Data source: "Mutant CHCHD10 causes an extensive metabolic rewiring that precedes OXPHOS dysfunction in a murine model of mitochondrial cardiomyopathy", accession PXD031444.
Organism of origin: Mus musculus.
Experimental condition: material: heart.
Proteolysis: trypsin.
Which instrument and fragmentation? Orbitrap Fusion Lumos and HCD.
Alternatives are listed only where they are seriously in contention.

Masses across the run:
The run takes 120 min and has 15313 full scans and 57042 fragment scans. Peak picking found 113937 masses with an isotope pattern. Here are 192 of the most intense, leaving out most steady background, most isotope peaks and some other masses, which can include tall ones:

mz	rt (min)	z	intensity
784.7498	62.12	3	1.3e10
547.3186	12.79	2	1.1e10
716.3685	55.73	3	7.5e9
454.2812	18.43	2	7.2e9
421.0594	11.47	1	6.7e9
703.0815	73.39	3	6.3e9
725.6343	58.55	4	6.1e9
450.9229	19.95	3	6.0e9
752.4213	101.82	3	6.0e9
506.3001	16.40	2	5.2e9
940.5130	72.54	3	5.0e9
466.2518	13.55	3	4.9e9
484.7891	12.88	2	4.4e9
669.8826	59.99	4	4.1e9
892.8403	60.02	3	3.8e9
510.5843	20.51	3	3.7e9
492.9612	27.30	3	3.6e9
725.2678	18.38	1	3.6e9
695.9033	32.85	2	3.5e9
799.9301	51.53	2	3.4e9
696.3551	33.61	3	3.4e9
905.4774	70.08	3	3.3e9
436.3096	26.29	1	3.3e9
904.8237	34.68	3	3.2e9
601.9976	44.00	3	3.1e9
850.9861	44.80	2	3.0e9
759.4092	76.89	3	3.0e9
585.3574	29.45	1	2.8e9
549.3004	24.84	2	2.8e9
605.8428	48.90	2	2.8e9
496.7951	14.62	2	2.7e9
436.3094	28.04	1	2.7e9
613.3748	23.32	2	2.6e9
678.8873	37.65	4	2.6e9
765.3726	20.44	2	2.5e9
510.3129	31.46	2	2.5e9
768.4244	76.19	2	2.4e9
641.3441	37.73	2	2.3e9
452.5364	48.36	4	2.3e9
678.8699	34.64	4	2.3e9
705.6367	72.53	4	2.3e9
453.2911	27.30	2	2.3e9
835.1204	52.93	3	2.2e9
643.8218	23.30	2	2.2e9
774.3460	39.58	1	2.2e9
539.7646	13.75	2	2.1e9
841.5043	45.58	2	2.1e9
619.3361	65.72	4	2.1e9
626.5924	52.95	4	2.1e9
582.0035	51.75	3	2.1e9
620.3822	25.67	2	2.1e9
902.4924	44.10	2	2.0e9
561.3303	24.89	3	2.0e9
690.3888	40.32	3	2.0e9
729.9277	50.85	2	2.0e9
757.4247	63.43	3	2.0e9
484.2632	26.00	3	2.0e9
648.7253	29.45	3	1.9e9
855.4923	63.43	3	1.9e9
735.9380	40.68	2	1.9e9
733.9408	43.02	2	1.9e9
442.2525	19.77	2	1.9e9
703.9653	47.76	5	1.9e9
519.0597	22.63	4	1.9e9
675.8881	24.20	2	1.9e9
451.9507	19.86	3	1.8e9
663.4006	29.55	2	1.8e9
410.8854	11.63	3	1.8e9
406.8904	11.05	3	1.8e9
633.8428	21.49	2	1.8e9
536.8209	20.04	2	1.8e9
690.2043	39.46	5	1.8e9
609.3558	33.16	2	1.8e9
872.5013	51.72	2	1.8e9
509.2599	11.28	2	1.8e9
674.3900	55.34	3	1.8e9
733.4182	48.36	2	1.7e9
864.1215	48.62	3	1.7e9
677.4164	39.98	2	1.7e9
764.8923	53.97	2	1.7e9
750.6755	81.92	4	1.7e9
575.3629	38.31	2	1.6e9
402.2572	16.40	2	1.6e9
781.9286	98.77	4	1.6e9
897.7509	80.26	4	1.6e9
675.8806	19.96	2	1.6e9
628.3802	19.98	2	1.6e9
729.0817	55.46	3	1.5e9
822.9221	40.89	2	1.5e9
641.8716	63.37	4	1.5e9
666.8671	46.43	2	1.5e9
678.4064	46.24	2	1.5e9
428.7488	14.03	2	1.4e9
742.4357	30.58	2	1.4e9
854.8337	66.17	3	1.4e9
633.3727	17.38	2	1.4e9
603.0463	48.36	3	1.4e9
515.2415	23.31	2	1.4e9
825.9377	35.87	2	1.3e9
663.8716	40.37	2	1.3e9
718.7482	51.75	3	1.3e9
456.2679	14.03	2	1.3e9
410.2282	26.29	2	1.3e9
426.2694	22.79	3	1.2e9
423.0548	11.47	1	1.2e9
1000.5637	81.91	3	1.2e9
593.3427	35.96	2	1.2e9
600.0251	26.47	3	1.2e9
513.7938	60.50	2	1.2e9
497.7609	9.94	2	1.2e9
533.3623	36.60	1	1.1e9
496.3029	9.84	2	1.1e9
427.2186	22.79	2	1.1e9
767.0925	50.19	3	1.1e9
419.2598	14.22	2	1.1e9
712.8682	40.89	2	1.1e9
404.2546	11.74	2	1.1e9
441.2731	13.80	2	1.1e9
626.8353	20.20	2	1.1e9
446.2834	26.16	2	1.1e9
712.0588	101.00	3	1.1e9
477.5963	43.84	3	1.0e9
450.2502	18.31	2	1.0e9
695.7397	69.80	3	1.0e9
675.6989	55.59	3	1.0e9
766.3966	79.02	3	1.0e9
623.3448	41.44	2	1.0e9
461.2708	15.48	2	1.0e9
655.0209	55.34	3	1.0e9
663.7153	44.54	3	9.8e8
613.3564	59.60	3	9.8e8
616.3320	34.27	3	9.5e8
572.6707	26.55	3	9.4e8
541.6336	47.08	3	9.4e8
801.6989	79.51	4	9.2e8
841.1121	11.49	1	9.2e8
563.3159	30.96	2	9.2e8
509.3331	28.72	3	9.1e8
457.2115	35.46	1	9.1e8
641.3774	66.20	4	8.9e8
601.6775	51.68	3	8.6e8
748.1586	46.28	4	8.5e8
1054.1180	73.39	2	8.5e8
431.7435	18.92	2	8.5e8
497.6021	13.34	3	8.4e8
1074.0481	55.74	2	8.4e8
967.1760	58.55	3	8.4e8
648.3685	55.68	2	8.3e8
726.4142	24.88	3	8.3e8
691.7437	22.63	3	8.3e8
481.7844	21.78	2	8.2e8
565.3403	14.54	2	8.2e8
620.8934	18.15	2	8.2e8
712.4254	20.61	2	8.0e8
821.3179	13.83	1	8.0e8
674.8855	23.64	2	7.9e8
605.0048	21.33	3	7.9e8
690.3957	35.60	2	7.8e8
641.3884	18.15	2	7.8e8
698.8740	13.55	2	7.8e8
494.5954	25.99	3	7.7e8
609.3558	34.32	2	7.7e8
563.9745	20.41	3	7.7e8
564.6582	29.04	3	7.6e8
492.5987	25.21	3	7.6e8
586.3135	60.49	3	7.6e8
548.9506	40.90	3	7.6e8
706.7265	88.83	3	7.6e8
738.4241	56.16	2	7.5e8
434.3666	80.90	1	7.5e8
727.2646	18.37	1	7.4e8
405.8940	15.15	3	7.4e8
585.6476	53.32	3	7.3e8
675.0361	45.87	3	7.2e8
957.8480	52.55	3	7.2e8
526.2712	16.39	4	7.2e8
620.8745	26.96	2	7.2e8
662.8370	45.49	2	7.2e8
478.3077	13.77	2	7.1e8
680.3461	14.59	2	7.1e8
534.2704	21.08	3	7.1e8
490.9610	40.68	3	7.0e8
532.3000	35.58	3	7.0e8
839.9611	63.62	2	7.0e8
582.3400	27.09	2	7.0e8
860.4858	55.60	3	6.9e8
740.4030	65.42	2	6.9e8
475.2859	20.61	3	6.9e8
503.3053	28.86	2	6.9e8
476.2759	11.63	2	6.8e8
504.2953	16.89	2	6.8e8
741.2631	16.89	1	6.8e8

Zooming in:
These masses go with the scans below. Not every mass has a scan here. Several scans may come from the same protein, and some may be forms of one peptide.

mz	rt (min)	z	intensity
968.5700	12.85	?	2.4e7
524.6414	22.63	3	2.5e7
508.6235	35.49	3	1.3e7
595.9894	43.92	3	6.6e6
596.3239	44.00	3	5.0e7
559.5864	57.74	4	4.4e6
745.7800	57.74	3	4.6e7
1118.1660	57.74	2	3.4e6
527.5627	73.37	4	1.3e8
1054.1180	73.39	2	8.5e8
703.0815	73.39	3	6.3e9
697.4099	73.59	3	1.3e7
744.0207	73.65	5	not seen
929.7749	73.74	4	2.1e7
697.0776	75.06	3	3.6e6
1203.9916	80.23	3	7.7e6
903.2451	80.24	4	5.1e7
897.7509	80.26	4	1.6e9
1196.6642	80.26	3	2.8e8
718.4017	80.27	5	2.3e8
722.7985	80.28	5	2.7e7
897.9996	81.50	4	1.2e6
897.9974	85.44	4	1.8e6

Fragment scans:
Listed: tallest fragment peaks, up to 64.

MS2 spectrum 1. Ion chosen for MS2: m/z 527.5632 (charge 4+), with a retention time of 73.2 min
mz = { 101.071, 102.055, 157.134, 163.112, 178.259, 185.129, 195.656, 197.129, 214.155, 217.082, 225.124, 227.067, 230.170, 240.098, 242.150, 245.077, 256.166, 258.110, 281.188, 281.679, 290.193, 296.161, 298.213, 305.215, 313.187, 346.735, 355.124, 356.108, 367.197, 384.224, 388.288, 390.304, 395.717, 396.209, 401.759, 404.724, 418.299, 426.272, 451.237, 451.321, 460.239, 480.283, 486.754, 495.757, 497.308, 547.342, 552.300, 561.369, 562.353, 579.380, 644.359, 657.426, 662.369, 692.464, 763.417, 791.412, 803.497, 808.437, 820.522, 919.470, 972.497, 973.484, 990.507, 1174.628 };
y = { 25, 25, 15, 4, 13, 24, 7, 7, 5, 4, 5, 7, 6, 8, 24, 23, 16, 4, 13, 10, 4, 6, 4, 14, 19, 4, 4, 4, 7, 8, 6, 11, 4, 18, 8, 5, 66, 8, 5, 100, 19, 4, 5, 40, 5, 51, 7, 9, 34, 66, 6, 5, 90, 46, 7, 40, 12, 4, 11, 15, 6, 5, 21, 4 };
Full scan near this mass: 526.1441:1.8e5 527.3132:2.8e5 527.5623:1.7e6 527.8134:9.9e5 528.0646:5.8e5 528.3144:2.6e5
Possible sequences:
- (+304.21)-IEDEQALALQLQK(+304.21) 0.99
Ion assignments: 451.321: y1+ | 662.369: b3+ | 418.299: b1+ | 579.380: y2+ | 547.342: b2+ | 692.464: y3+ | 791.412: b4+ | 562.353: y2-NH3+ | 101.071: imm(Q) | 102.055: imm(E) | 242.150: internal LQ | 185.129: internal AL | 245.077: internal ED | 990.507: b6+ | 313.187: internal QAL | 256.166: internal ALA | 157.134: internal AL-CO | 919.470: b5+ | 305.215: intact tag | 803.497: y4-NH3+ | 390.304: a1+ | 820.522: y4+ | 281.679: y2-NH3++ | 561.369: y2-H2O+ | 426.272: internal LALQ | 240.098: internal EQ-H2O | 384.224: internal QALA | 227.067: internal ED-H2O | 763.417: a4+ | 644.359: b3-H2O+ | 972.497: b6-H2O+ | 973.484: b6-NH3+ | 214.155: internal LQ-CO | 298.213: internal LAL | 1174.628: b8+ | 290.193: y2++ | 258.110: internal EQ | 346.735: y3++ | 217.082: internal ED-CO

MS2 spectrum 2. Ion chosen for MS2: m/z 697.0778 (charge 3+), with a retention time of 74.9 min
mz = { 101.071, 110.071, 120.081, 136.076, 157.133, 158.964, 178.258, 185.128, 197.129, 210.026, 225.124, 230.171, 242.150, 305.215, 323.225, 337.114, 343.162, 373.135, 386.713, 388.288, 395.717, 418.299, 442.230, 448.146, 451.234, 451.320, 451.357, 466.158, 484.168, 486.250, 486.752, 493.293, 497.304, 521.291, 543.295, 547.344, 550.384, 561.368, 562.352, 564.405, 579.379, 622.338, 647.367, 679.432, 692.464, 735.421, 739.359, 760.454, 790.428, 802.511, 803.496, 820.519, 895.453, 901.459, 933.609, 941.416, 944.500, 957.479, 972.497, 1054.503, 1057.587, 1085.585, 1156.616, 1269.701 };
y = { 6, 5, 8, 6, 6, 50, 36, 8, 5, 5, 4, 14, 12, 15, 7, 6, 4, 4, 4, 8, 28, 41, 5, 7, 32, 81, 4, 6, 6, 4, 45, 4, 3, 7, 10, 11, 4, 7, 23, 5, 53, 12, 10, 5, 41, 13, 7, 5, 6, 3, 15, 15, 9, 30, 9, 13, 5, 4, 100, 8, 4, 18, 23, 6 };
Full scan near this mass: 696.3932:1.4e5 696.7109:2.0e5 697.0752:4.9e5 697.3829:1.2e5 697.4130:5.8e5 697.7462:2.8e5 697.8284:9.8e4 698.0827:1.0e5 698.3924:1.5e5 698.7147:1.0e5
Relative to scan 1, the neutral mass is about 18.01 Da lighter. Recurring here: scan 1's b1+, b2+, y1+, y2+, y3+ and y4+. Moved by the same mass: scan 1's b5+ to 901.459, b6+ to 972.497, b8+ to 1156.616.
Possible sequences:
- (+304.21)-IED(-18.01)EQALALQLQK(+304.21) 0.55
- (+304.21)-IEDE(-18.01)QALALQLQK(+304.21) 0.30
Ion assignments (best match): 972.497: b6+ | 451.320: y1+ | 579.379: y2+ | 418.299: b1+ | 692.464: y3+ | 901.459: b5+ | 562.352: y2-NH3+ | 1156.616: b8+ | 1085.585: b7+ | 820.519: y4+ | 803.496: y4-NH3+ | 305.215: intact tag | 242.150: internal LQ | 547.344: b2+ | 933.609: y5+ | 185.128: internal AL | 561.368: y2-H2O+ | 1269.701: b9+ | 484.168: internal ED(-18.01)EQ | 101.071: imm(Q) | 157.133: internal AL-CO | 442.230: internal EQAL | 944.500: a6+ | 1057.587: a7+ | 802.511: y4-H2O+

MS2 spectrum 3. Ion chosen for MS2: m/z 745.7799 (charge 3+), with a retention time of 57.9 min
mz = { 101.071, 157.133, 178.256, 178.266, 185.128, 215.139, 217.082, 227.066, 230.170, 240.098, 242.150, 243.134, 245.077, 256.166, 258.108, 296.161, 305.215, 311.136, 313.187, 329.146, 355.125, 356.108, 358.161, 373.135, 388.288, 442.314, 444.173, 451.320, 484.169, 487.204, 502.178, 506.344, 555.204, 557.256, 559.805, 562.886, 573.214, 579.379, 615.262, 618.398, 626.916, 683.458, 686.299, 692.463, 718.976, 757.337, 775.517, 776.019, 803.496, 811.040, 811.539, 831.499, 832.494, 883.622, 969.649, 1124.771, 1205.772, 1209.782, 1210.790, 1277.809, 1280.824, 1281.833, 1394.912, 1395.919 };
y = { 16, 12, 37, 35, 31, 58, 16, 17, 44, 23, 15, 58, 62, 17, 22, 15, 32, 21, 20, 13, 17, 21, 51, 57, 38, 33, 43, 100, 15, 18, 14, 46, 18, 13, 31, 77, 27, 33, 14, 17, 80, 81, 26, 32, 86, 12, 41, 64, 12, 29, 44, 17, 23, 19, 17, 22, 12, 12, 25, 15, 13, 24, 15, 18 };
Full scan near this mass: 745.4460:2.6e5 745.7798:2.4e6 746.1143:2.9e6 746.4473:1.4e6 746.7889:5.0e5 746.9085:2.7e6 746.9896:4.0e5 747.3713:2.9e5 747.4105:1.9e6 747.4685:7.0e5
Possible sequences:
- IEDEQALALQLQK(+304.21)K(+304.21) 0.99
Ion assignments: 451.320: y1+ | 718.976: y7++ | 683.458: y6++ | 626.916: y5++ | 562.886: y4++ | 776.019: y8++ isotope | 245.077: internal ED | 243.134: b2+ | 215.139: a2+ | 373.135: internal DEQ | 358.161: b3+ | 506.344: y3++ | 811.539: y9++ isotope | 444.173: internal DEQA | 775.517: y8++ | 442.314: y2++ | 305.215: intact tag | 185.128: internal AL | 811.040: y9++ | 686.299: b6+ | 240.098: internal EQ-H2O | 1124.771: y4+ | 258.108: internal EQ | 311.136: internal EQA-H2O | 313.187: internal QAL | 883.622: y2+ | 487.204: b4+ | 256.166: internal ALA | 618.398: y5-NH3++ | 227.066: internal ED-H2O | 355.125: internal DEQ-H2O | 101.071: imm(Q) | 217.082: internal ED-CO | 242.150: internal LQ | 502.178: internal EDEQ | 615.262: b5+ | 329.146: internal EQA | 157.133: internal AL-CO

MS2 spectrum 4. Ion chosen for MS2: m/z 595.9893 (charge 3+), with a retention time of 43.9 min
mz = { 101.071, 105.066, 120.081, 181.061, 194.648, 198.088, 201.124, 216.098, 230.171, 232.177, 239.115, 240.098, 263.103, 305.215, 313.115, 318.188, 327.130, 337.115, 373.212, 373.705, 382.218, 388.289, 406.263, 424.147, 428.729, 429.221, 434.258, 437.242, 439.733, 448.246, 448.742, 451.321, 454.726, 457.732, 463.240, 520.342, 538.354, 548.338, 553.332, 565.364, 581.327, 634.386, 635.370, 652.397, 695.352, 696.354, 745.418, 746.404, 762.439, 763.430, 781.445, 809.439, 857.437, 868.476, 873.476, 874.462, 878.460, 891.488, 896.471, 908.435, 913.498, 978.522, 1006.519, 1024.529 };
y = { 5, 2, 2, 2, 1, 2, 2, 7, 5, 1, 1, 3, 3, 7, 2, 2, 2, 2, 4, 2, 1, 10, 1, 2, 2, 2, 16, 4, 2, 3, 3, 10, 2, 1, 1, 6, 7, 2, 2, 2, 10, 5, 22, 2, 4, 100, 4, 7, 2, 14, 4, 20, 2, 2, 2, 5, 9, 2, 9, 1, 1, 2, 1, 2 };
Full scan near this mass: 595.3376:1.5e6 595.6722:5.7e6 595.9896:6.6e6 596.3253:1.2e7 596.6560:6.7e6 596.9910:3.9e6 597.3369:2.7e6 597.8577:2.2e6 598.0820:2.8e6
Possible sequences: unknown

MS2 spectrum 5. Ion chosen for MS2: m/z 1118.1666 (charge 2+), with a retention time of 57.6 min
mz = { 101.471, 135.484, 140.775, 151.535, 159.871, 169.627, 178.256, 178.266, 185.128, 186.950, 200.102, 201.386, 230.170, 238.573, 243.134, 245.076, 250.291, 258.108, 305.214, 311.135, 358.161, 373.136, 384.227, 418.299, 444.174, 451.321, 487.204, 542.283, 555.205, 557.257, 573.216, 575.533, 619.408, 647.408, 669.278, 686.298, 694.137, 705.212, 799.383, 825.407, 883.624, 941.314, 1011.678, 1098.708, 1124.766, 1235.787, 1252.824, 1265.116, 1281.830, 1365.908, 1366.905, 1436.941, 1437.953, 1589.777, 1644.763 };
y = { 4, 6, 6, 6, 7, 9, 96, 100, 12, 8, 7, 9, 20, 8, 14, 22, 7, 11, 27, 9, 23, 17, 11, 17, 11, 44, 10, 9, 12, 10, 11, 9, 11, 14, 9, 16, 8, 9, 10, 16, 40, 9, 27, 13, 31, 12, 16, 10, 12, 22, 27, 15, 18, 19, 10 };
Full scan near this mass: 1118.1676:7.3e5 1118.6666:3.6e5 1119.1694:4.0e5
Same neutral mass as scan 3, in a different charge state and at about the same time. The peaks in common include that scan's b2+, b3+, b4+, b6+, y1+, y2+ and y4+.
Possible sequences:
- IEDEQALALQLQK(+304.21)K(+304.21) 0.99
Ion assignments: 451.321: y1+ | 883.624: y2+ | 1124.766: y4+ | 1011.678: y3+ | 305.214: intact tag | 1366.905: y6+ isotope | 358.161: b3+ | 1365.908: y6+ | 1437.953: y7+ isotope | 373.136: internal DEQ | 686.298: b6+ | 1252.824: y5+ | 1436.941: y7+ | 243.134: b2+ | 1235.787: y5-NH3+ | 444.174: internal DEQA | 384.227: internal QALA | 487.204: b4+ | 799.383: b7+ | 669.278: b6-NH3+

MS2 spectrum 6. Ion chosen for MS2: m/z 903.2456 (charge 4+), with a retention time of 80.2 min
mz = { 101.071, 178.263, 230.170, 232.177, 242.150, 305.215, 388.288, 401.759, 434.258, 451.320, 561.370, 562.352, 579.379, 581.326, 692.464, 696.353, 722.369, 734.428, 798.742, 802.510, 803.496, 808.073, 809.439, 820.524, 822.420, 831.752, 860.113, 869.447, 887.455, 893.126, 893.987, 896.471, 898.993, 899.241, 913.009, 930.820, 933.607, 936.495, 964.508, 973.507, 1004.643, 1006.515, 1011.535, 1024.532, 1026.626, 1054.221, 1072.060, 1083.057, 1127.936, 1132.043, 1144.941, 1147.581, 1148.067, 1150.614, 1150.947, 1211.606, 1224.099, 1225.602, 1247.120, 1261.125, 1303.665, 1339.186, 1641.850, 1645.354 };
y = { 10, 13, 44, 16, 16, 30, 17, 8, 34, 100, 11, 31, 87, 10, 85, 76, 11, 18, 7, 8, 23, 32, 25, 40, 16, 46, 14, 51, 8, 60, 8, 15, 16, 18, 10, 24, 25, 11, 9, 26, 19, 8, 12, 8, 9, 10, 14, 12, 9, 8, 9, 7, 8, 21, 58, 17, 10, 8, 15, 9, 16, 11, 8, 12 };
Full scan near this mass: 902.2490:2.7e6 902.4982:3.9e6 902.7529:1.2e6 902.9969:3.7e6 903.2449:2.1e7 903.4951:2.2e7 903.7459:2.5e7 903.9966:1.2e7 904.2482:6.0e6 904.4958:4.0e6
Relative to scan 1, the neutral mass is about 1502.73 Da heavier. Shared peaks include that scan's y1+, y2+, y3+ and y4+.
Possible sequences:
- (+304.21)-EFDISQQNSK(+304.21)IEDEQALALQLQK(+304.21) with a sodium ion in place of a proton (+21.982 Da); the site is not settled 0.90
Ion assignments: 451.320: y1+ | 579.379: y2+ | 692.464: y3+ | 696.353: b3+ | 820.524: y4+ | 434.258: b1+ | 562.352: y2-NH3+ | 305.215: intact tag | 809.439: b4+ | 933.607: y5+ | 803.496: y4-NH3+ | 1004.643: y6+ | 734.428: y10++ | 899.241: precursor-NH3++++ isotope | 1211.606: b15++ | 898.993: precursor-NH3++++ | 242.150: internal LQ | 1303.665: b17++ | 1247.120: b16++ | 896.471: b5+ | 1072.060: b13++ | 561.370: y2-H2O+ | 1339.186: b18++ | 913.009: y13++ | 101.071: imm(Q) | 581.326: b2+ | 1024.532: b6+ | 802.510: y4-H2O+ | 1006.515: b6-H2O+ | 1147.581: b14++

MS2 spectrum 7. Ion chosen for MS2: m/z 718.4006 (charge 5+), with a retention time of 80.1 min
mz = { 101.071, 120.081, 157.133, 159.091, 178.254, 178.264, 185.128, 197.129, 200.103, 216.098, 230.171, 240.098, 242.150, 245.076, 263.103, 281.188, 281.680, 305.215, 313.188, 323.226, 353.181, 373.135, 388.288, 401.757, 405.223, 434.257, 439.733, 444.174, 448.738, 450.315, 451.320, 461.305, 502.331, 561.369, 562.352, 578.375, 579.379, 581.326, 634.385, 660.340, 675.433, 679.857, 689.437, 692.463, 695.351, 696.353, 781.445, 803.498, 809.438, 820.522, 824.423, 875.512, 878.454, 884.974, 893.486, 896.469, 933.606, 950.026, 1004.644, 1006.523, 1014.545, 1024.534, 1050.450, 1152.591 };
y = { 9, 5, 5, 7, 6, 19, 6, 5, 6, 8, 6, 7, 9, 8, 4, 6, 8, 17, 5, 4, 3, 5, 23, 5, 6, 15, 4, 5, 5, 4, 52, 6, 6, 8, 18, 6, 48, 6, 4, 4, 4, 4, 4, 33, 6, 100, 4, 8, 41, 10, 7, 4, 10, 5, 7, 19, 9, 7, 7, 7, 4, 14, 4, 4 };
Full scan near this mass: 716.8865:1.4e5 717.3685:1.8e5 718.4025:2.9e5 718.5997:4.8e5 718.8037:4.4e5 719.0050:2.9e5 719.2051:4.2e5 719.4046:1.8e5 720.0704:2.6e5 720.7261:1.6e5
Against scan 6, the neutral mass is about 21.99 Da lighter. Shared peaks include scan 6's b5+, b6+, y1+, y2+, y3+, y4+, y5+ and y6+.
Possible sequences:
- (+304.21)-EFDISQQNSK(+304.21)IEDEQALALQLQK(+304.21) 0.99
Ion assignments: 696.353: b3+ | 451.320: y1+ | 579.379: y2+ | 809.438: b4+ | 692.463: y3+ | 896.469: b5+ | 562.352: y2-NH3+ | 305.215: intact tag | 434.257: b1+ | 1024.534: b6+ | 878.454: b5-H2O+ | 820.522: y4+ | 933.606: y5+ | 101.071: imm(Q) | 242.150: internal LQ | 216.098: internal SQ | 245.076: internal ED | 281.680: y2-NH3++ | 803.498: y4-NH3+ | 561.369: y2-H2O+ | 1004.644: y6+ | 893.486: b10++ | 1006.523: b6-H2O+ | 950.026: b11++ | 185.128: internal AL | 200.103: internal QA | 581.326: b2+ | 373.135: internal DEQ | 444.174: internal DEQA | 313.188: internal QAL | 120.081: imm(F) | 884.974: b10-NH3++ | 157.133: internal AL-CO | 675.433: y3-NH3+ | 781.445: a4+ | 1014.545: b12++ | 263.103: internal FD | 1152.591: b7+ | 634.385: internal NSK(+304.21)

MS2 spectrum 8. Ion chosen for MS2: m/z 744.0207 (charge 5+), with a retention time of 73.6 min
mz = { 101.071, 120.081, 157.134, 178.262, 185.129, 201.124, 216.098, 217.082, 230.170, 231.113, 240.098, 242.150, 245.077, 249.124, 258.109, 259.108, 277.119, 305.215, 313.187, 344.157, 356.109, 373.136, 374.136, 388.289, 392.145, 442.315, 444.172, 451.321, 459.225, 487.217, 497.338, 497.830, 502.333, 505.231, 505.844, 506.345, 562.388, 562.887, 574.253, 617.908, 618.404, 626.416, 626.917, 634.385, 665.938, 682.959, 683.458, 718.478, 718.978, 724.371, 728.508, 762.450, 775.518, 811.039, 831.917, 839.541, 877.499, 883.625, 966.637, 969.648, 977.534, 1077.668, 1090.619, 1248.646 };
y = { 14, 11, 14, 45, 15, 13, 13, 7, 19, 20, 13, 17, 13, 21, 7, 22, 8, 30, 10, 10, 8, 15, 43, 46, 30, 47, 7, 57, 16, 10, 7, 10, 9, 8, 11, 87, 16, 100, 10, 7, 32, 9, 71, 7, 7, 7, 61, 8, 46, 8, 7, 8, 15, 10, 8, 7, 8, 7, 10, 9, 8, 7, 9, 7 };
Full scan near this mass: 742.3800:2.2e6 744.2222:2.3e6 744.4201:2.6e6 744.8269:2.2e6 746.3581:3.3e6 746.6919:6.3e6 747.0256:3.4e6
Relative to scan 3, the neutral mass is about 1480.75 Da heavier. Shared peaks include scan 3's y2++, y3++, y4++, y5++, y6++, y7++, y8++ and y9++.
Possible sequences:
- EFDISQQNSK(+304.21)IEDEQALALQLQK(+304.21)K(+304.21) 0.99
Ion assignments: 562.887: y4++ | 506.345: y3++ | 626.917: y5++ | 683.458: y6++ | 451.321: y1+ | 442.315: y2++ | 718.978: y7++ | 374.136: b3-H2O+ | 618.404: y5-NH3++ | 305.215: intact tag | 392.145: b3+ | 259.108: b2-H2O+ | 249.124: a2+ | 242.150: internal LQ | 775.518: y8++ | 373.136: internal DEQ | 185.129: internal AL | 157.134: internal AL-CO | 101.071: imm(Q) | 245.077: internal ED | 201.124: internal IS | 240.098: internal EQ-H2O | 216.098: internal SQ | 120.081: imm(F) | 313.187: internal QAL | 574.253: b5-H2O+ | 811.039: y9++ | 497.830: y3-NH3++ | 487.217: b4-H2O+ | 344.157: internal SQQ | 277.119: b2+ | 505.231: b4+ | 762.450: internal QNSK(+304.21) | 444.172: internal DEQA | 883.625: y2+ | 217.082: internal ED-CO | 634.385: internal NSK(+304.21) | 258.109: internal EQ

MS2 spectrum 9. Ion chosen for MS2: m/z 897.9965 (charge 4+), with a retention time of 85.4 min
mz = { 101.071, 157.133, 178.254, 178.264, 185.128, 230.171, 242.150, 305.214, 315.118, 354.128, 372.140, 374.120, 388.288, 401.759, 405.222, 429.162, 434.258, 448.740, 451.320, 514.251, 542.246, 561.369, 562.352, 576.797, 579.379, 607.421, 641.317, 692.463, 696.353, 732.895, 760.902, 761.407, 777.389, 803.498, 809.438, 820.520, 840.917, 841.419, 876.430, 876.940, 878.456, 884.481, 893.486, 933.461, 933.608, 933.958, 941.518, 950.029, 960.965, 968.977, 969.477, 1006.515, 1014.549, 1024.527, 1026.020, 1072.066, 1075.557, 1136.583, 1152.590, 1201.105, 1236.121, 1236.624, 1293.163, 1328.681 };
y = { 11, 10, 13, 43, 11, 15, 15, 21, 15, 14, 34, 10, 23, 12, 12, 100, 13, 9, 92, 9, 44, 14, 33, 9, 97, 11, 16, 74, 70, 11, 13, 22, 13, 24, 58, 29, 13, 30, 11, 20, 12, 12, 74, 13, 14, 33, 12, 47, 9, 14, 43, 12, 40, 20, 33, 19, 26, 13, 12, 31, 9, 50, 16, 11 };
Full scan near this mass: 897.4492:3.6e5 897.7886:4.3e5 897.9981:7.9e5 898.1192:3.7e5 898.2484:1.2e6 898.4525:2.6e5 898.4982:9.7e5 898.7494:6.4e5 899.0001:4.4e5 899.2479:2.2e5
Compared with scan 7, this peptide measures about 0.99 Da heavier. The peaks in common include that scan's b10++, b11++, b12++, y1+, y2+, y3+, y4+ and y5+.
Possible sequences:
- (+304.21)-EFDISQQNSK(+304.21)IEDEQ(+0.98)ALALQLQK(+304.21) 0.98
Ion assignments: 579.379: y2+ | 451.320: y1+ | 893.486: b10++ | 692.463: y3+ | 696.353: b3+ | 809.438: b4+ | 1236.624: b16++ | 950.029: b11++ | 1014.549: b12++ | 562.352: y2-NH3+ | 1201.105: b15++ | 820.520: y4+ | 803.498: y4-NH3+ | 305.214: intact tag | 1024.527: b6+ | 1072.066: b13++ | 1293.163: b17++ | 242.150: internal LQ | 933.608: y5+ | 561.369: y2-H2O+ | 1136.583: b14++ | 434.258: b1+ | 878.456: b5-H2O+ | 941.518: b11-NH3++ | 1006.515: b6-H2O+ | 1152.590: b7+ | 884.481: b10-H2O++ | 1328.681: b18++ | 185.128: internal AL | 101.071: imm(Q) | 157.133: internal AL-CO | 374.120: internal EDE

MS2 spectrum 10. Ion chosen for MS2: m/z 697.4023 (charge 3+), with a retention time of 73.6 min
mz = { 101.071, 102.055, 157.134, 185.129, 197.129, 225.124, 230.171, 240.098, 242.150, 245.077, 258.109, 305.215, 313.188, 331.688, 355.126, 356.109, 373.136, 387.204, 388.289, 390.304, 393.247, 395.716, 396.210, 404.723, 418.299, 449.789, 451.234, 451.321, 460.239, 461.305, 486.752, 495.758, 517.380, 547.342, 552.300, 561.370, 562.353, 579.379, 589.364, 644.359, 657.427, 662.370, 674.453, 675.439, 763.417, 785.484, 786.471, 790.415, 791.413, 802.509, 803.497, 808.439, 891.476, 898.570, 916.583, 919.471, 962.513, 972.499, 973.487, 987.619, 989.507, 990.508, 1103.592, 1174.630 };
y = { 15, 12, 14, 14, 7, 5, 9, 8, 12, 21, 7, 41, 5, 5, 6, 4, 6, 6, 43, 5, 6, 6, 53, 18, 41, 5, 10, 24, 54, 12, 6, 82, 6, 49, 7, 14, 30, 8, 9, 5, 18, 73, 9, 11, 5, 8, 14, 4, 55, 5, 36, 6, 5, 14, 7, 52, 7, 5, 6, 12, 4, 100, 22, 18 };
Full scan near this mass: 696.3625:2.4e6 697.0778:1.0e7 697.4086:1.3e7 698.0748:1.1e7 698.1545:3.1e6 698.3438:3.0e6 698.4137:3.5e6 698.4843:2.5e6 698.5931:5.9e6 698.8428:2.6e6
Possible sequences:
- (+304.21)-IEDEQALALQ(-17.03)LQK(+304.21) 0.35
Ion assignments: 990.508: b6+ | 662.370: b3+ | 791.413: b4+ | 919.471: b5+ | 547.342: b2+ | 305.215: intact tag | 418.299: b1+ | 803.497: y4+ | 562.353: y2-NH3+ | 451.321: y1+ | 1103.592: b7+ | 245.077: internal ED | 1174.630: b8+ | 101.071: imm(Q) | 786.471: y4-NH3+ | 561.370: y2-H2O+ | 157.134: internal AL-CO | 185.129: internal AL | 102.055: imm(E) | 242.150: internal LQ | 987.619: y6+ | 675.439: y3-NH3+ | 674.453: y3-H2O+ | 240.098: internal EQ-H2O | 785.484: y4-H2O+ | 579.379: y2+ | 197.129: internal LQ(-17.03)-CO | 258.109: internal EQ | 916.583: y5+ | 962.513: a6+ | 355.126: internal DEQ-H2O | 973.487: b6-NH3+ | 373.136: internal DEQ | 891.476: a5+ | 313.188: internal QAL | 225.124: internal LQ(-17.03) | 763.417: a4+ | 972.499: b6-H2O+ | 390.304: a1+ | 644.359: b3-H2O+

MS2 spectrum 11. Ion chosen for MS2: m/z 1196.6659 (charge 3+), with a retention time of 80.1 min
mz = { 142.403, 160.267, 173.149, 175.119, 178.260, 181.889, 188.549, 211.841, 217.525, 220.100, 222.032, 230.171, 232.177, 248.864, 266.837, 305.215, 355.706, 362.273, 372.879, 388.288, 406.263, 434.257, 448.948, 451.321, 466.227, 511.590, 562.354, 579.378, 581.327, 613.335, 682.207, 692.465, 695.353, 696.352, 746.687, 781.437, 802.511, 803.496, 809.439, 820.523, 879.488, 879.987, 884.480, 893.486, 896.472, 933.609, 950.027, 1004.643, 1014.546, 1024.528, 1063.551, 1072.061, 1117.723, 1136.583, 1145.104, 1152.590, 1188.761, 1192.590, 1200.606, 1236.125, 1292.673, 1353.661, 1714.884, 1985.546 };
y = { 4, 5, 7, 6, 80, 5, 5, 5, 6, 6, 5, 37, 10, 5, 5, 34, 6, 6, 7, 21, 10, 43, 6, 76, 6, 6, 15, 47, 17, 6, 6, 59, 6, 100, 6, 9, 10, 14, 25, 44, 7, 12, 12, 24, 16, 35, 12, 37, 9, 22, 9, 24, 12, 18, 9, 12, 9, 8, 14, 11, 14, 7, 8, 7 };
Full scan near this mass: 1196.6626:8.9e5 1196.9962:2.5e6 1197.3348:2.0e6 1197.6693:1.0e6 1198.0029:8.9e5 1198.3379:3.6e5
Same neutral mass as scan 7, in a different charge state and at about the same time. Recurring here: that scan's b11++, b12++, y1+, y2+, y3+, y4+, y5+ and y6+.
Possible sequences:
- (+304.21)-EFDISQQNSK(+304.21)IEDEQALALQLQK(+304.21) 0.99
Ion assignments: 696.352: b3+ | 451.321: y1+ | 692.465: y3+ | 579.378: y2+ | 820.523: y4+ | 434.257: b1+ | 1004.643: y6+ | 933.609: y5+ | 305.215: intact tag | 809.439: b4+ | 893.486: b10++ | 1072.061: b13++ | 1024.528: b6+ | 1136.583: b14++ | 581.327: b2+ | 896.472: b5+ | 562.354: y2-NH3+ | 803.496: y4-NH3+ | 1200.606: b15++ | 1292.673: b17++ | 950.027: b11++ | 884.480: b10-H2O++ | 1117.723: y7+ | 1152.590: b7+ | 1236.125: b16++ | 406.263: a1+ | 802.511: y4-H2O+ | 1063.551: b13-NH3++ | 1014.546: b12++ | 1188.761: y8+ | 781.437: a4+ | 1353.661: b9+

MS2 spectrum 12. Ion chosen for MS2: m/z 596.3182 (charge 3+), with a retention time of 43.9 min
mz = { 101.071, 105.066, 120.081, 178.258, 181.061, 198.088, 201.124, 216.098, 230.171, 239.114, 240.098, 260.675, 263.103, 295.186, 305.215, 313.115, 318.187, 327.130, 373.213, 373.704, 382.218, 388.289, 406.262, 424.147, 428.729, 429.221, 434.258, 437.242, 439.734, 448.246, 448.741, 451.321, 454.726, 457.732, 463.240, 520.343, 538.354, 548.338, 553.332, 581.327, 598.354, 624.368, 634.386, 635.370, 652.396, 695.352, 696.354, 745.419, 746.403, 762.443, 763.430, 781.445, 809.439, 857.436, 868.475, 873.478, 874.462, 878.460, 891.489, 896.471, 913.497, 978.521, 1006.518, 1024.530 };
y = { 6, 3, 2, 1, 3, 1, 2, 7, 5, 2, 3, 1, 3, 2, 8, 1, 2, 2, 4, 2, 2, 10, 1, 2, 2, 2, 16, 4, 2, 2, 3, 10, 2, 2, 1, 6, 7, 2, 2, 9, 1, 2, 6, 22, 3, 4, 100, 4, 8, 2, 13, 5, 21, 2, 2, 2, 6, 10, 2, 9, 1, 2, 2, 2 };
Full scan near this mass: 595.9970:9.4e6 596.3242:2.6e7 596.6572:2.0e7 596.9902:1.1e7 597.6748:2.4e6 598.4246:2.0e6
Possible sequences:
- (+304.21)-EFDISQQ(-17.03)NSK(+304.21) 0.20
- (+304.21)-EFDISQQN(-17.03)SK(+304.21) 0.15
Ion assignments (best match): 696.354: b3+ | 635.370: y3-NH3+ | 809.439: b4+ | 434.258: b1+ | 763.430: y4+ | 451.321: y1+ | 878.460: b5-H2O+ | 581.327: b2+ | 896.471: b5+ | 746.403: y4-NH3+ | 305.215: intact tag | 216.098: internal SQ | 538.354: y2+ | 520.343: y2-H2O+ | 101.071: imm(Q) | 634.386: y3-H2O+ | 874.462: y5-NH3+ | 781.445: a4+ | 437.242: y5-H2O++ | 373.213: y4-H2O++ | 745.419: y4-H2O+ | 240.098: internal QQ(-17.03) | 263.103: internal FD | 652.396: y3+ | 1024.530: b6+ | 120.081: imm(F) | 891.489: y5+ | 318.187: y3-NH3++ | 201.124: internal IS | 327.130: internal SQQ(-17.03) | 978.521: y6+ | 1006.518: b6-H2O+ | 373.704: y4-NH3++ | 868.475: a5+ | 553.332: a2+ | 382.218: y4++ | 873.478: y5-H2O+ | 313.115: internal Q(-17.03)NS | 198.088: internal SQ-H2O | 406.262: a1+ | 260.675: y2-H2O++

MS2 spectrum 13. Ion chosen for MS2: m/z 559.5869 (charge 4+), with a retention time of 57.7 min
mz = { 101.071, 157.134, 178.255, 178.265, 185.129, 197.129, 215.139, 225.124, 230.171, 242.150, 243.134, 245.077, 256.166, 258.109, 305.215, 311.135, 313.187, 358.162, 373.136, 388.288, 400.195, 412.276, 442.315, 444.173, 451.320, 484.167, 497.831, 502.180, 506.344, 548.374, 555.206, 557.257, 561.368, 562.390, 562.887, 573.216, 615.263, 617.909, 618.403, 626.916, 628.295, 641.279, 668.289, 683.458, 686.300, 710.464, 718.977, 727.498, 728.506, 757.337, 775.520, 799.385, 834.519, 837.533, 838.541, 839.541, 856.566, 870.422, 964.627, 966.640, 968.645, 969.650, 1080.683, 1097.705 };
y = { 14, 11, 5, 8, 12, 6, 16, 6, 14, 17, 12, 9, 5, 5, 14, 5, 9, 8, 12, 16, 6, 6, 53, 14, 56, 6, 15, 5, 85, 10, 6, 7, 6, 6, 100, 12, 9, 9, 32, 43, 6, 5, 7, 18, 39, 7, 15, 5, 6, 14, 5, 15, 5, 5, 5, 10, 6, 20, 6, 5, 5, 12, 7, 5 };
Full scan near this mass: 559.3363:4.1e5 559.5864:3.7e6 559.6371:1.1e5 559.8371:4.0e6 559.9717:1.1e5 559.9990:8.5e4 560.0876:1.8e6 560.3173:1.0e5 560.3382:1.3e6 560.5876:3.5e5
Same neutral mass as scan 5, in a different charge state and at about the same time. Shared peaks include that scan's b2+, b3+, b6+, b7+ and y1+.
Possible sequences:
- IEDEQALALQLQK(+304.21)K(+304.21) 0.99
Ion assignments: 562.887: y4++ | 506.344: y3++ | 451.320: y1+ | 442.315: y2++ | 626.916: y5++ | 686.300: b6+ | 618.403: y5-NH3++ | 870.422: b8+ | 683.458: y6++ | 242.150: internal LQ | 215.139: a2+ | 497.831: y3-NH3++ | 718.977: y7++ | 799.385: b7+ | 444.173: internal DEQA | 101.071: imm(Q) | 305.215: intact tag | 373.136: internal DEQ | 243.134: b2+ | 185.129: internal AL | 157.134: internal AL-CO | 615.263: b5+ | 313.187: internal QAL | 245.077: internal ED | 358.162: b3+ | 710.464: y7-NH3++ | 668.289: b6-H2O+ | 561.368: internal QK(+304.21) | 225.124: b2-H2O+ | 256.166: internal ALA | 258.109: internal EQ | 502.180: internal EDEQ | 775.520: y8++

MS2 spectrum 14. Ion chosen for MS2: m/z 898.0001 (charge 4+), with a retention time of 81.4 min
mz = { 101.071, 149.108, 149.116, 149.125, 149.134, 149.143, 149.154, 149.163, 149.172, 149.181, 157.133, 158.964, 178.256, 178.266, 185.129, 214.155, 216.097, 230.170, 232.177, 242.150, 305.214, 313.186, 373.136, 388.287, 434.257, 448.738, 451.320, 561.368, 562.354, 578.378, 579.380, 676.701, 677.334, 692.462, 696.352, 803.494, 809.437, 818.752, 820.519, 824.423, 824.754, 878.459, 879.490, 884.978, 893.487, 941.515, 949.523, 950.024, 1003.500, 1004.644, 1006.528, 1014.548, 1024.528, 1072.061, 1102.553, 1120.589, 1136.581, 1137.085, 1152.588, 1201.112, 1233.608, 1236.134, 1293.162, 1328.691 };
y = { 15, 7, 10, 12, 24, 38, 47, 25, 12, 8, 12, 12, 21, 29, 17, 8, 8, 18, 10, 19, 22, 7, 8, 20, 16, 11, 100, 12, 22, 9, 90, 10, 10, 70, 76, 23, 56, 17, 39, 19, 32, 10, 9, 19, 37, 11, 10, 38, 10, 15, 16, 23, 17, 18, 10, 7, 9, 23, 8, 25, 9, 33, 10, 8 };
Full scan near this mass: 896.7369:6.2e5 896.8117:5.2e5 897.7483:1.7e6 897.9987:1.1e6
Possible sequences:
- (+304.21)-EFDISQQNSK(+304.21)IEDEQALALQLQK(+304.21) isolated at M+1 0.80
- (+304.21)-EFDISQQNSK(+304.21)IEDEQ(+0.98)ALALQLQK(+304.21) 0.05
Ion assignments (best match): 451.320: y1+ | 579.380: y2+ | 696.352: b3+ | 692.462: y3+ | 809.437: b4+ | 820.519: y4+ | 950.024: b11++ | 893.487: b10++ | 1236.134: b16++ | 803.494: y4-NH3+ | 1014.548: b12++ | 1137.085: b14++ isotope | 562.354: y2-NH3+ | 305.214: intact tag | 884.978: b10-NH3++ | 242.150: internal LQ | 1072.061: b13++ | 1024.528: b6+ | 185.129: internal AL | 434.257: b1+ | 101.071: imm(Q) | 1004.644: y6+ | 157.133: internal AL-CO | 561.368: y2-H2O+ | 941.515: b11-NH3++ | 878.459: b5-H2O+ | 1136.581: b14++ | 1152.588: b7+ | 214.155: internal LQ-CO | 216.097: internal SQ | 373.136: internal DEQ | 313.186: internal QAL

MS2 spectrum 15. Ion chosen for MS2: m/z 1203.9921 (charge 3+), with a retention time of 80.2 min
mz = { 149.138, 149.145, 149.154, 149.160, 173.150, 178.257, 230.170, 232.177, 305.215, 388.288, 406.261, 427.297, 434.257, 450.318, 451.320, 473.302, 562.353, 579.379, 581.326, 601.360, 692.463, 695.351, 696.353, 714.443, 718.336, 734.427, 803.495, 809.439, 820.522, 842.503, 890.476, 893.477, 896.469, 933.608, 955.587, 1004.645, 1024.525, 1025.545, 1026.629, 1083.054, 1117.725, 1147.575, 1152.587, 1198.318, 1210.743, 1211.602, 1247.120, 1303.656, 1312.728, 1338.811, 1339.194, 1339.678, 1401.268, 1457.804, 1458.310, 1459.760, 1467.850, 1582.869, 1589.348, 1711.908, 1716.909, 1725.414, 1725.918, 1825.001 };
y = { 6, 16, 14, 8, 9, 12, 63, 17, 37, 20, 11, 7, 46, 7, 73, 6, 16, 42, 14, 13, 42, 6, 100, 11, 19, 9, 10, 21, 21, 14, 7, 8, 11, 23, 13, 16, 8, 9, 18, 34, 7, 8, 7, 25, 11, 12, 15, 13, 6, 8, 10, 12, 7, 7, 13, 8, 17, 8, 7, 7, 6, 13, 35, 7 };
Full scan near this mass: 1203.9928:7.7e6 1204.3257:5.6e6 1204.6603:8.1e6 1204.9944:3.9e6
The same neutral mass as scan 6, in a different charge state and at about the same time. Shared peaks include that scan's b18++, y1+, y2+, y3+, y4+, y5+, y6+ and y10++.
Possible sequences:
- (+304.21)-EFDISQQNSK(+304.21)IEDEQALALQLQK(+304.21), carrying a sodium ion in place of a proton (+21.982 Da) at an undetermined site 0.90
Ion assignments: 696.353: b3+ | 451.320: y1+ | 434.257: b1+ | 579.379: y2+ | 692.463: y3+ | 305.215: intact tag | 1198.318: precursor-NH3+++ | 933.608: y5+ | 809.439: b4+ | 820.522: y4+ | 1467.850: y10+ | 1004.645: y6+ | 562.353: y2-NH3+ | 1247.120: b16++ | 581.326: b2+ | 1303.656: b17++ | 1458.310: y20++ isotope | 1211.602: b15++ | 896.469: b5+ | 406.261: a1+ | 1339.194: b18++ | 803.495: y4-NH3+ | 734.427: y10++ | 1147.575: b14++ | 1024.525: b6+ | 893.477: b10++ | 1459.760: b20++ | 1582.869: y11+ | 1825.001: y13+ | 1711.908: y12+ | 1152.587: b7+ | 1117.725: y7+ | 1401.268: y19++ | 1457.804: y20++

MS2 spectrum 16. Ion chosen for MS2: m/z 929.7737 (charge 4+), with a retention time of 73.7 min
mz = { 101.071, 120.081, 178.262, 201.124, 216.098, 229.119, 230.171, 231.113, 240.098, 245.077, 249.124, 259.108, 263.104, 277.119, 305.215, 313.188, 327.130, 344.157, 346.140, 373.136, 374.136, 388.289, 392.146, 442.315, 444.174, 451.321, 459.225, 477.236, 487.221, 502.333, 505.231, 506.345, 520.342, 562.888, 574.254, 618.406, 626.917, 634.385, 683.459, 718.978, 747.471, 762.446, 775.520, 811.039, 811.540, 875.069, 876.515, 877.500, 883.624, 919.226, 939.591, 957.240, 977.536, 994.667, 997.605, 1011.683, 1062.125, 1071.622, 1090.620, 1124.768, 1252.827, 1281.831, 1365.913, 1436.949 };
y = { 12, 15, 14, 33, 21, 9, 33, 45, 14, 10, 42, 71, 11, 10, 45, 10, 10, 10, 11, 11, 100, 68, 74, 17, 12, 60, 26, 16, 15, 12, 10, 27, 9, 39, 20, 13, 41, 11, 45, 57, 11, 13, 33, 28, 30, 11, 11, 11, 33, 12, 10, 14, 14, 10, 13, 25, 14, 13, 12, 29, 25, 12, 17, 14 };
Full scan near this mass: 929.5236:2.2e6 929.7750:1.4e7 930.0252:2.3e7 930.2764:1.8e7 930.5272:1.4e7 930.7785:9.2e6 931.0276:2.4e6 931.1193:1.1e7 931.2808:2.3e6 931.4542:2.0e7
Same neutral mass as scan 8, in a different charge state and at about the same time. Recurring here: that scan's y2++, y3++, y4++, y5++, y6++, y7++, y8++ and y9++.
Possible sequences:
- EFDISQQNSK(+304.21)IEDEQALALQLQK(+304.21)K(+304.21) 0.99
Ion assignments: 374.136: b3-H2O+ | 392.146: b3+ | 259.108: b2-H2O+ | 451.321: y1+ | 718.978: y7++ | 683.459: y6++ | 305.215: intact tag | 249.124: a2+ | 626.917: y5++ | 562.888: y4++ | 775.520: y8++ | 883.624: y2+ | 201.124: internal IS | 811.540: y9++ isotope | 1124.768: y4+ | 811.039: y9++ | 506.345: y3++ | 1011.683: y3+ | 1252.827: y5+ | 216.098: internal SQ | 574.254: b5-H2O+ | 1365.913: y6+ | 442.315: y2++ | 477.236: a4+ | 120.081: imm(F) | 487.221: b4-H2O+ | 1436.949: y7+ | 618.406: y5-NH3++ | 762.446: internal QNSK(+304.21) | 101.071: imm(Q) | 502.333: internal SK(+304.21)-H2O | 444.174: internal DEQA | 747.471: internal NSK(+304.21)I | 263.104: internal FD | 634.385: internal NSK(+304.21) | 373.136: internal DEQ | 875.069: y10++ | 505.231: b4+ | 344.157: internal SQQ | 277.119: b2+ | 939.591: y11++ | 313.188: internal QAL | 245.077: internal ED | 229.119: internal DI | 520.342: internal SK(+304.21)

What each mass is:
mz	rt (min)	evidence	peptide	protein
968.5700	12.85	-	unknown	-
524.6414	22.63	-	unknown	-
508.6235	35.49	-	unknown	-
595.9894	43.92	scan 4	unknown	-
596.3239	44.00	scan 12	(+304.21)-EFDISQQ(-17.03)NSK(+304.21) (only a guess)	Myh6, if the peptide is right
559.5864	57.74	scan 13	IEDEQALALQLQK(+304.21)K(+304.21)	Myh6
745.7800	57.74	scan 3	IEDEQALALQLQK(+304.21)K(+304.21)	Myh6
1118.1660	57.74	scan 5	IEDEQALALQLQK(+304.21)K(+304.21)	Myh6
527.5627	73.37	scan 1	(+304.21)-IEDEQALALQLQK(+304.21)	Myh6
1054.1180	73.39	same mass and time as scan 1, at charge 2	(+304.21)-IEDEQALALQLQK(+304.21)	Myh6
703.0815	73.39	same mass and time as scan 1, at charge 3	(+304.21)-IEDEQALALQLQK(+304.21)	Myh6
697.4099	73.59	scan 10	(+304.21)-IEDEQALALQ(-17.03)LQK(+304.21) (only a guess)	Myh6, if the peptide is right
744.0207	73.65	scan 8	EFDISQQNSK(+304.21)IEDEQALALQLQK(+304.21)K(+304.21)	Myh6
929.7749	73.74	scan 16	EFDISQQNSK(+304.21)IEDEQALALQLQK(+304.21)K(+304.21)	Myh6
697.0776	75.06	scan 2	(+304.21)-IED(-18.01)EQALALQLQK(+304.21) (site uncertain)	Myh6
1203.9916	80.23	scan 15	(+304.21)-EFDISQQNSK(+304.21)IEDEQALALQLQK(+304.21) with a sodium ion in place of a proton (+21.982 Da) (unlocalised)	Myh6
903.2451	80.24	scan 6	(+304.21)-EFDISQQNSK(+304.21)IEDEQALALQLQK(+304.21) and a sodium ion in place of a proton (+21.982 Da), position not fixed by the fragments	Myh6
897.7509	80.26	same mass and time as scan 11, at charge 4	(+304.21)-EFDISQQNSK(+304.21)IEDEQALALQLQK(+304.21)	Myh6
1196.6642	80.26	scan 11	(+304.21)-EFDISQQNSK(+304.21)IEDEQALALQLQK(+304.21)	Myh6
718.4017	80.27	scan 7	(+304.21)-EFDISQQNSK(+304.21)IEDEQALALQLQK(+304.21)	Myh6
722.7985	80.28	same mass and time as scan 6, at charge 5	(+304.21)-EFDISQQNSK(+304.21)IEDEQALALQLQK(+304.21) + a sodium ion in place of a proton (+21.982 Da) (site open)	Myh6
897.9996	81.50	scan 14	(+304.21)-EFDISQQNSK(+304.21)IEDEQALALQLQK(+304.21) isolated at M+1 (uncertain)	Myh6
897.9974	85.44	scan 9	(+304.21)-EFDISQQNSK(+304.21)IEDEQ(+0.98)ALALQLQK(+304.21)	Myh6

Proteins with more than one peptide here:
- Scans 1, 2, 3, 5, 6, 7, 8, 9, 11, 13, 14, 15 and 16: 4 peptides of Myosin-6 (Myh6, Q02566). These scans cover residues 1086-1109 of its 1938 residues. Scans 10 and 12 may belong here too.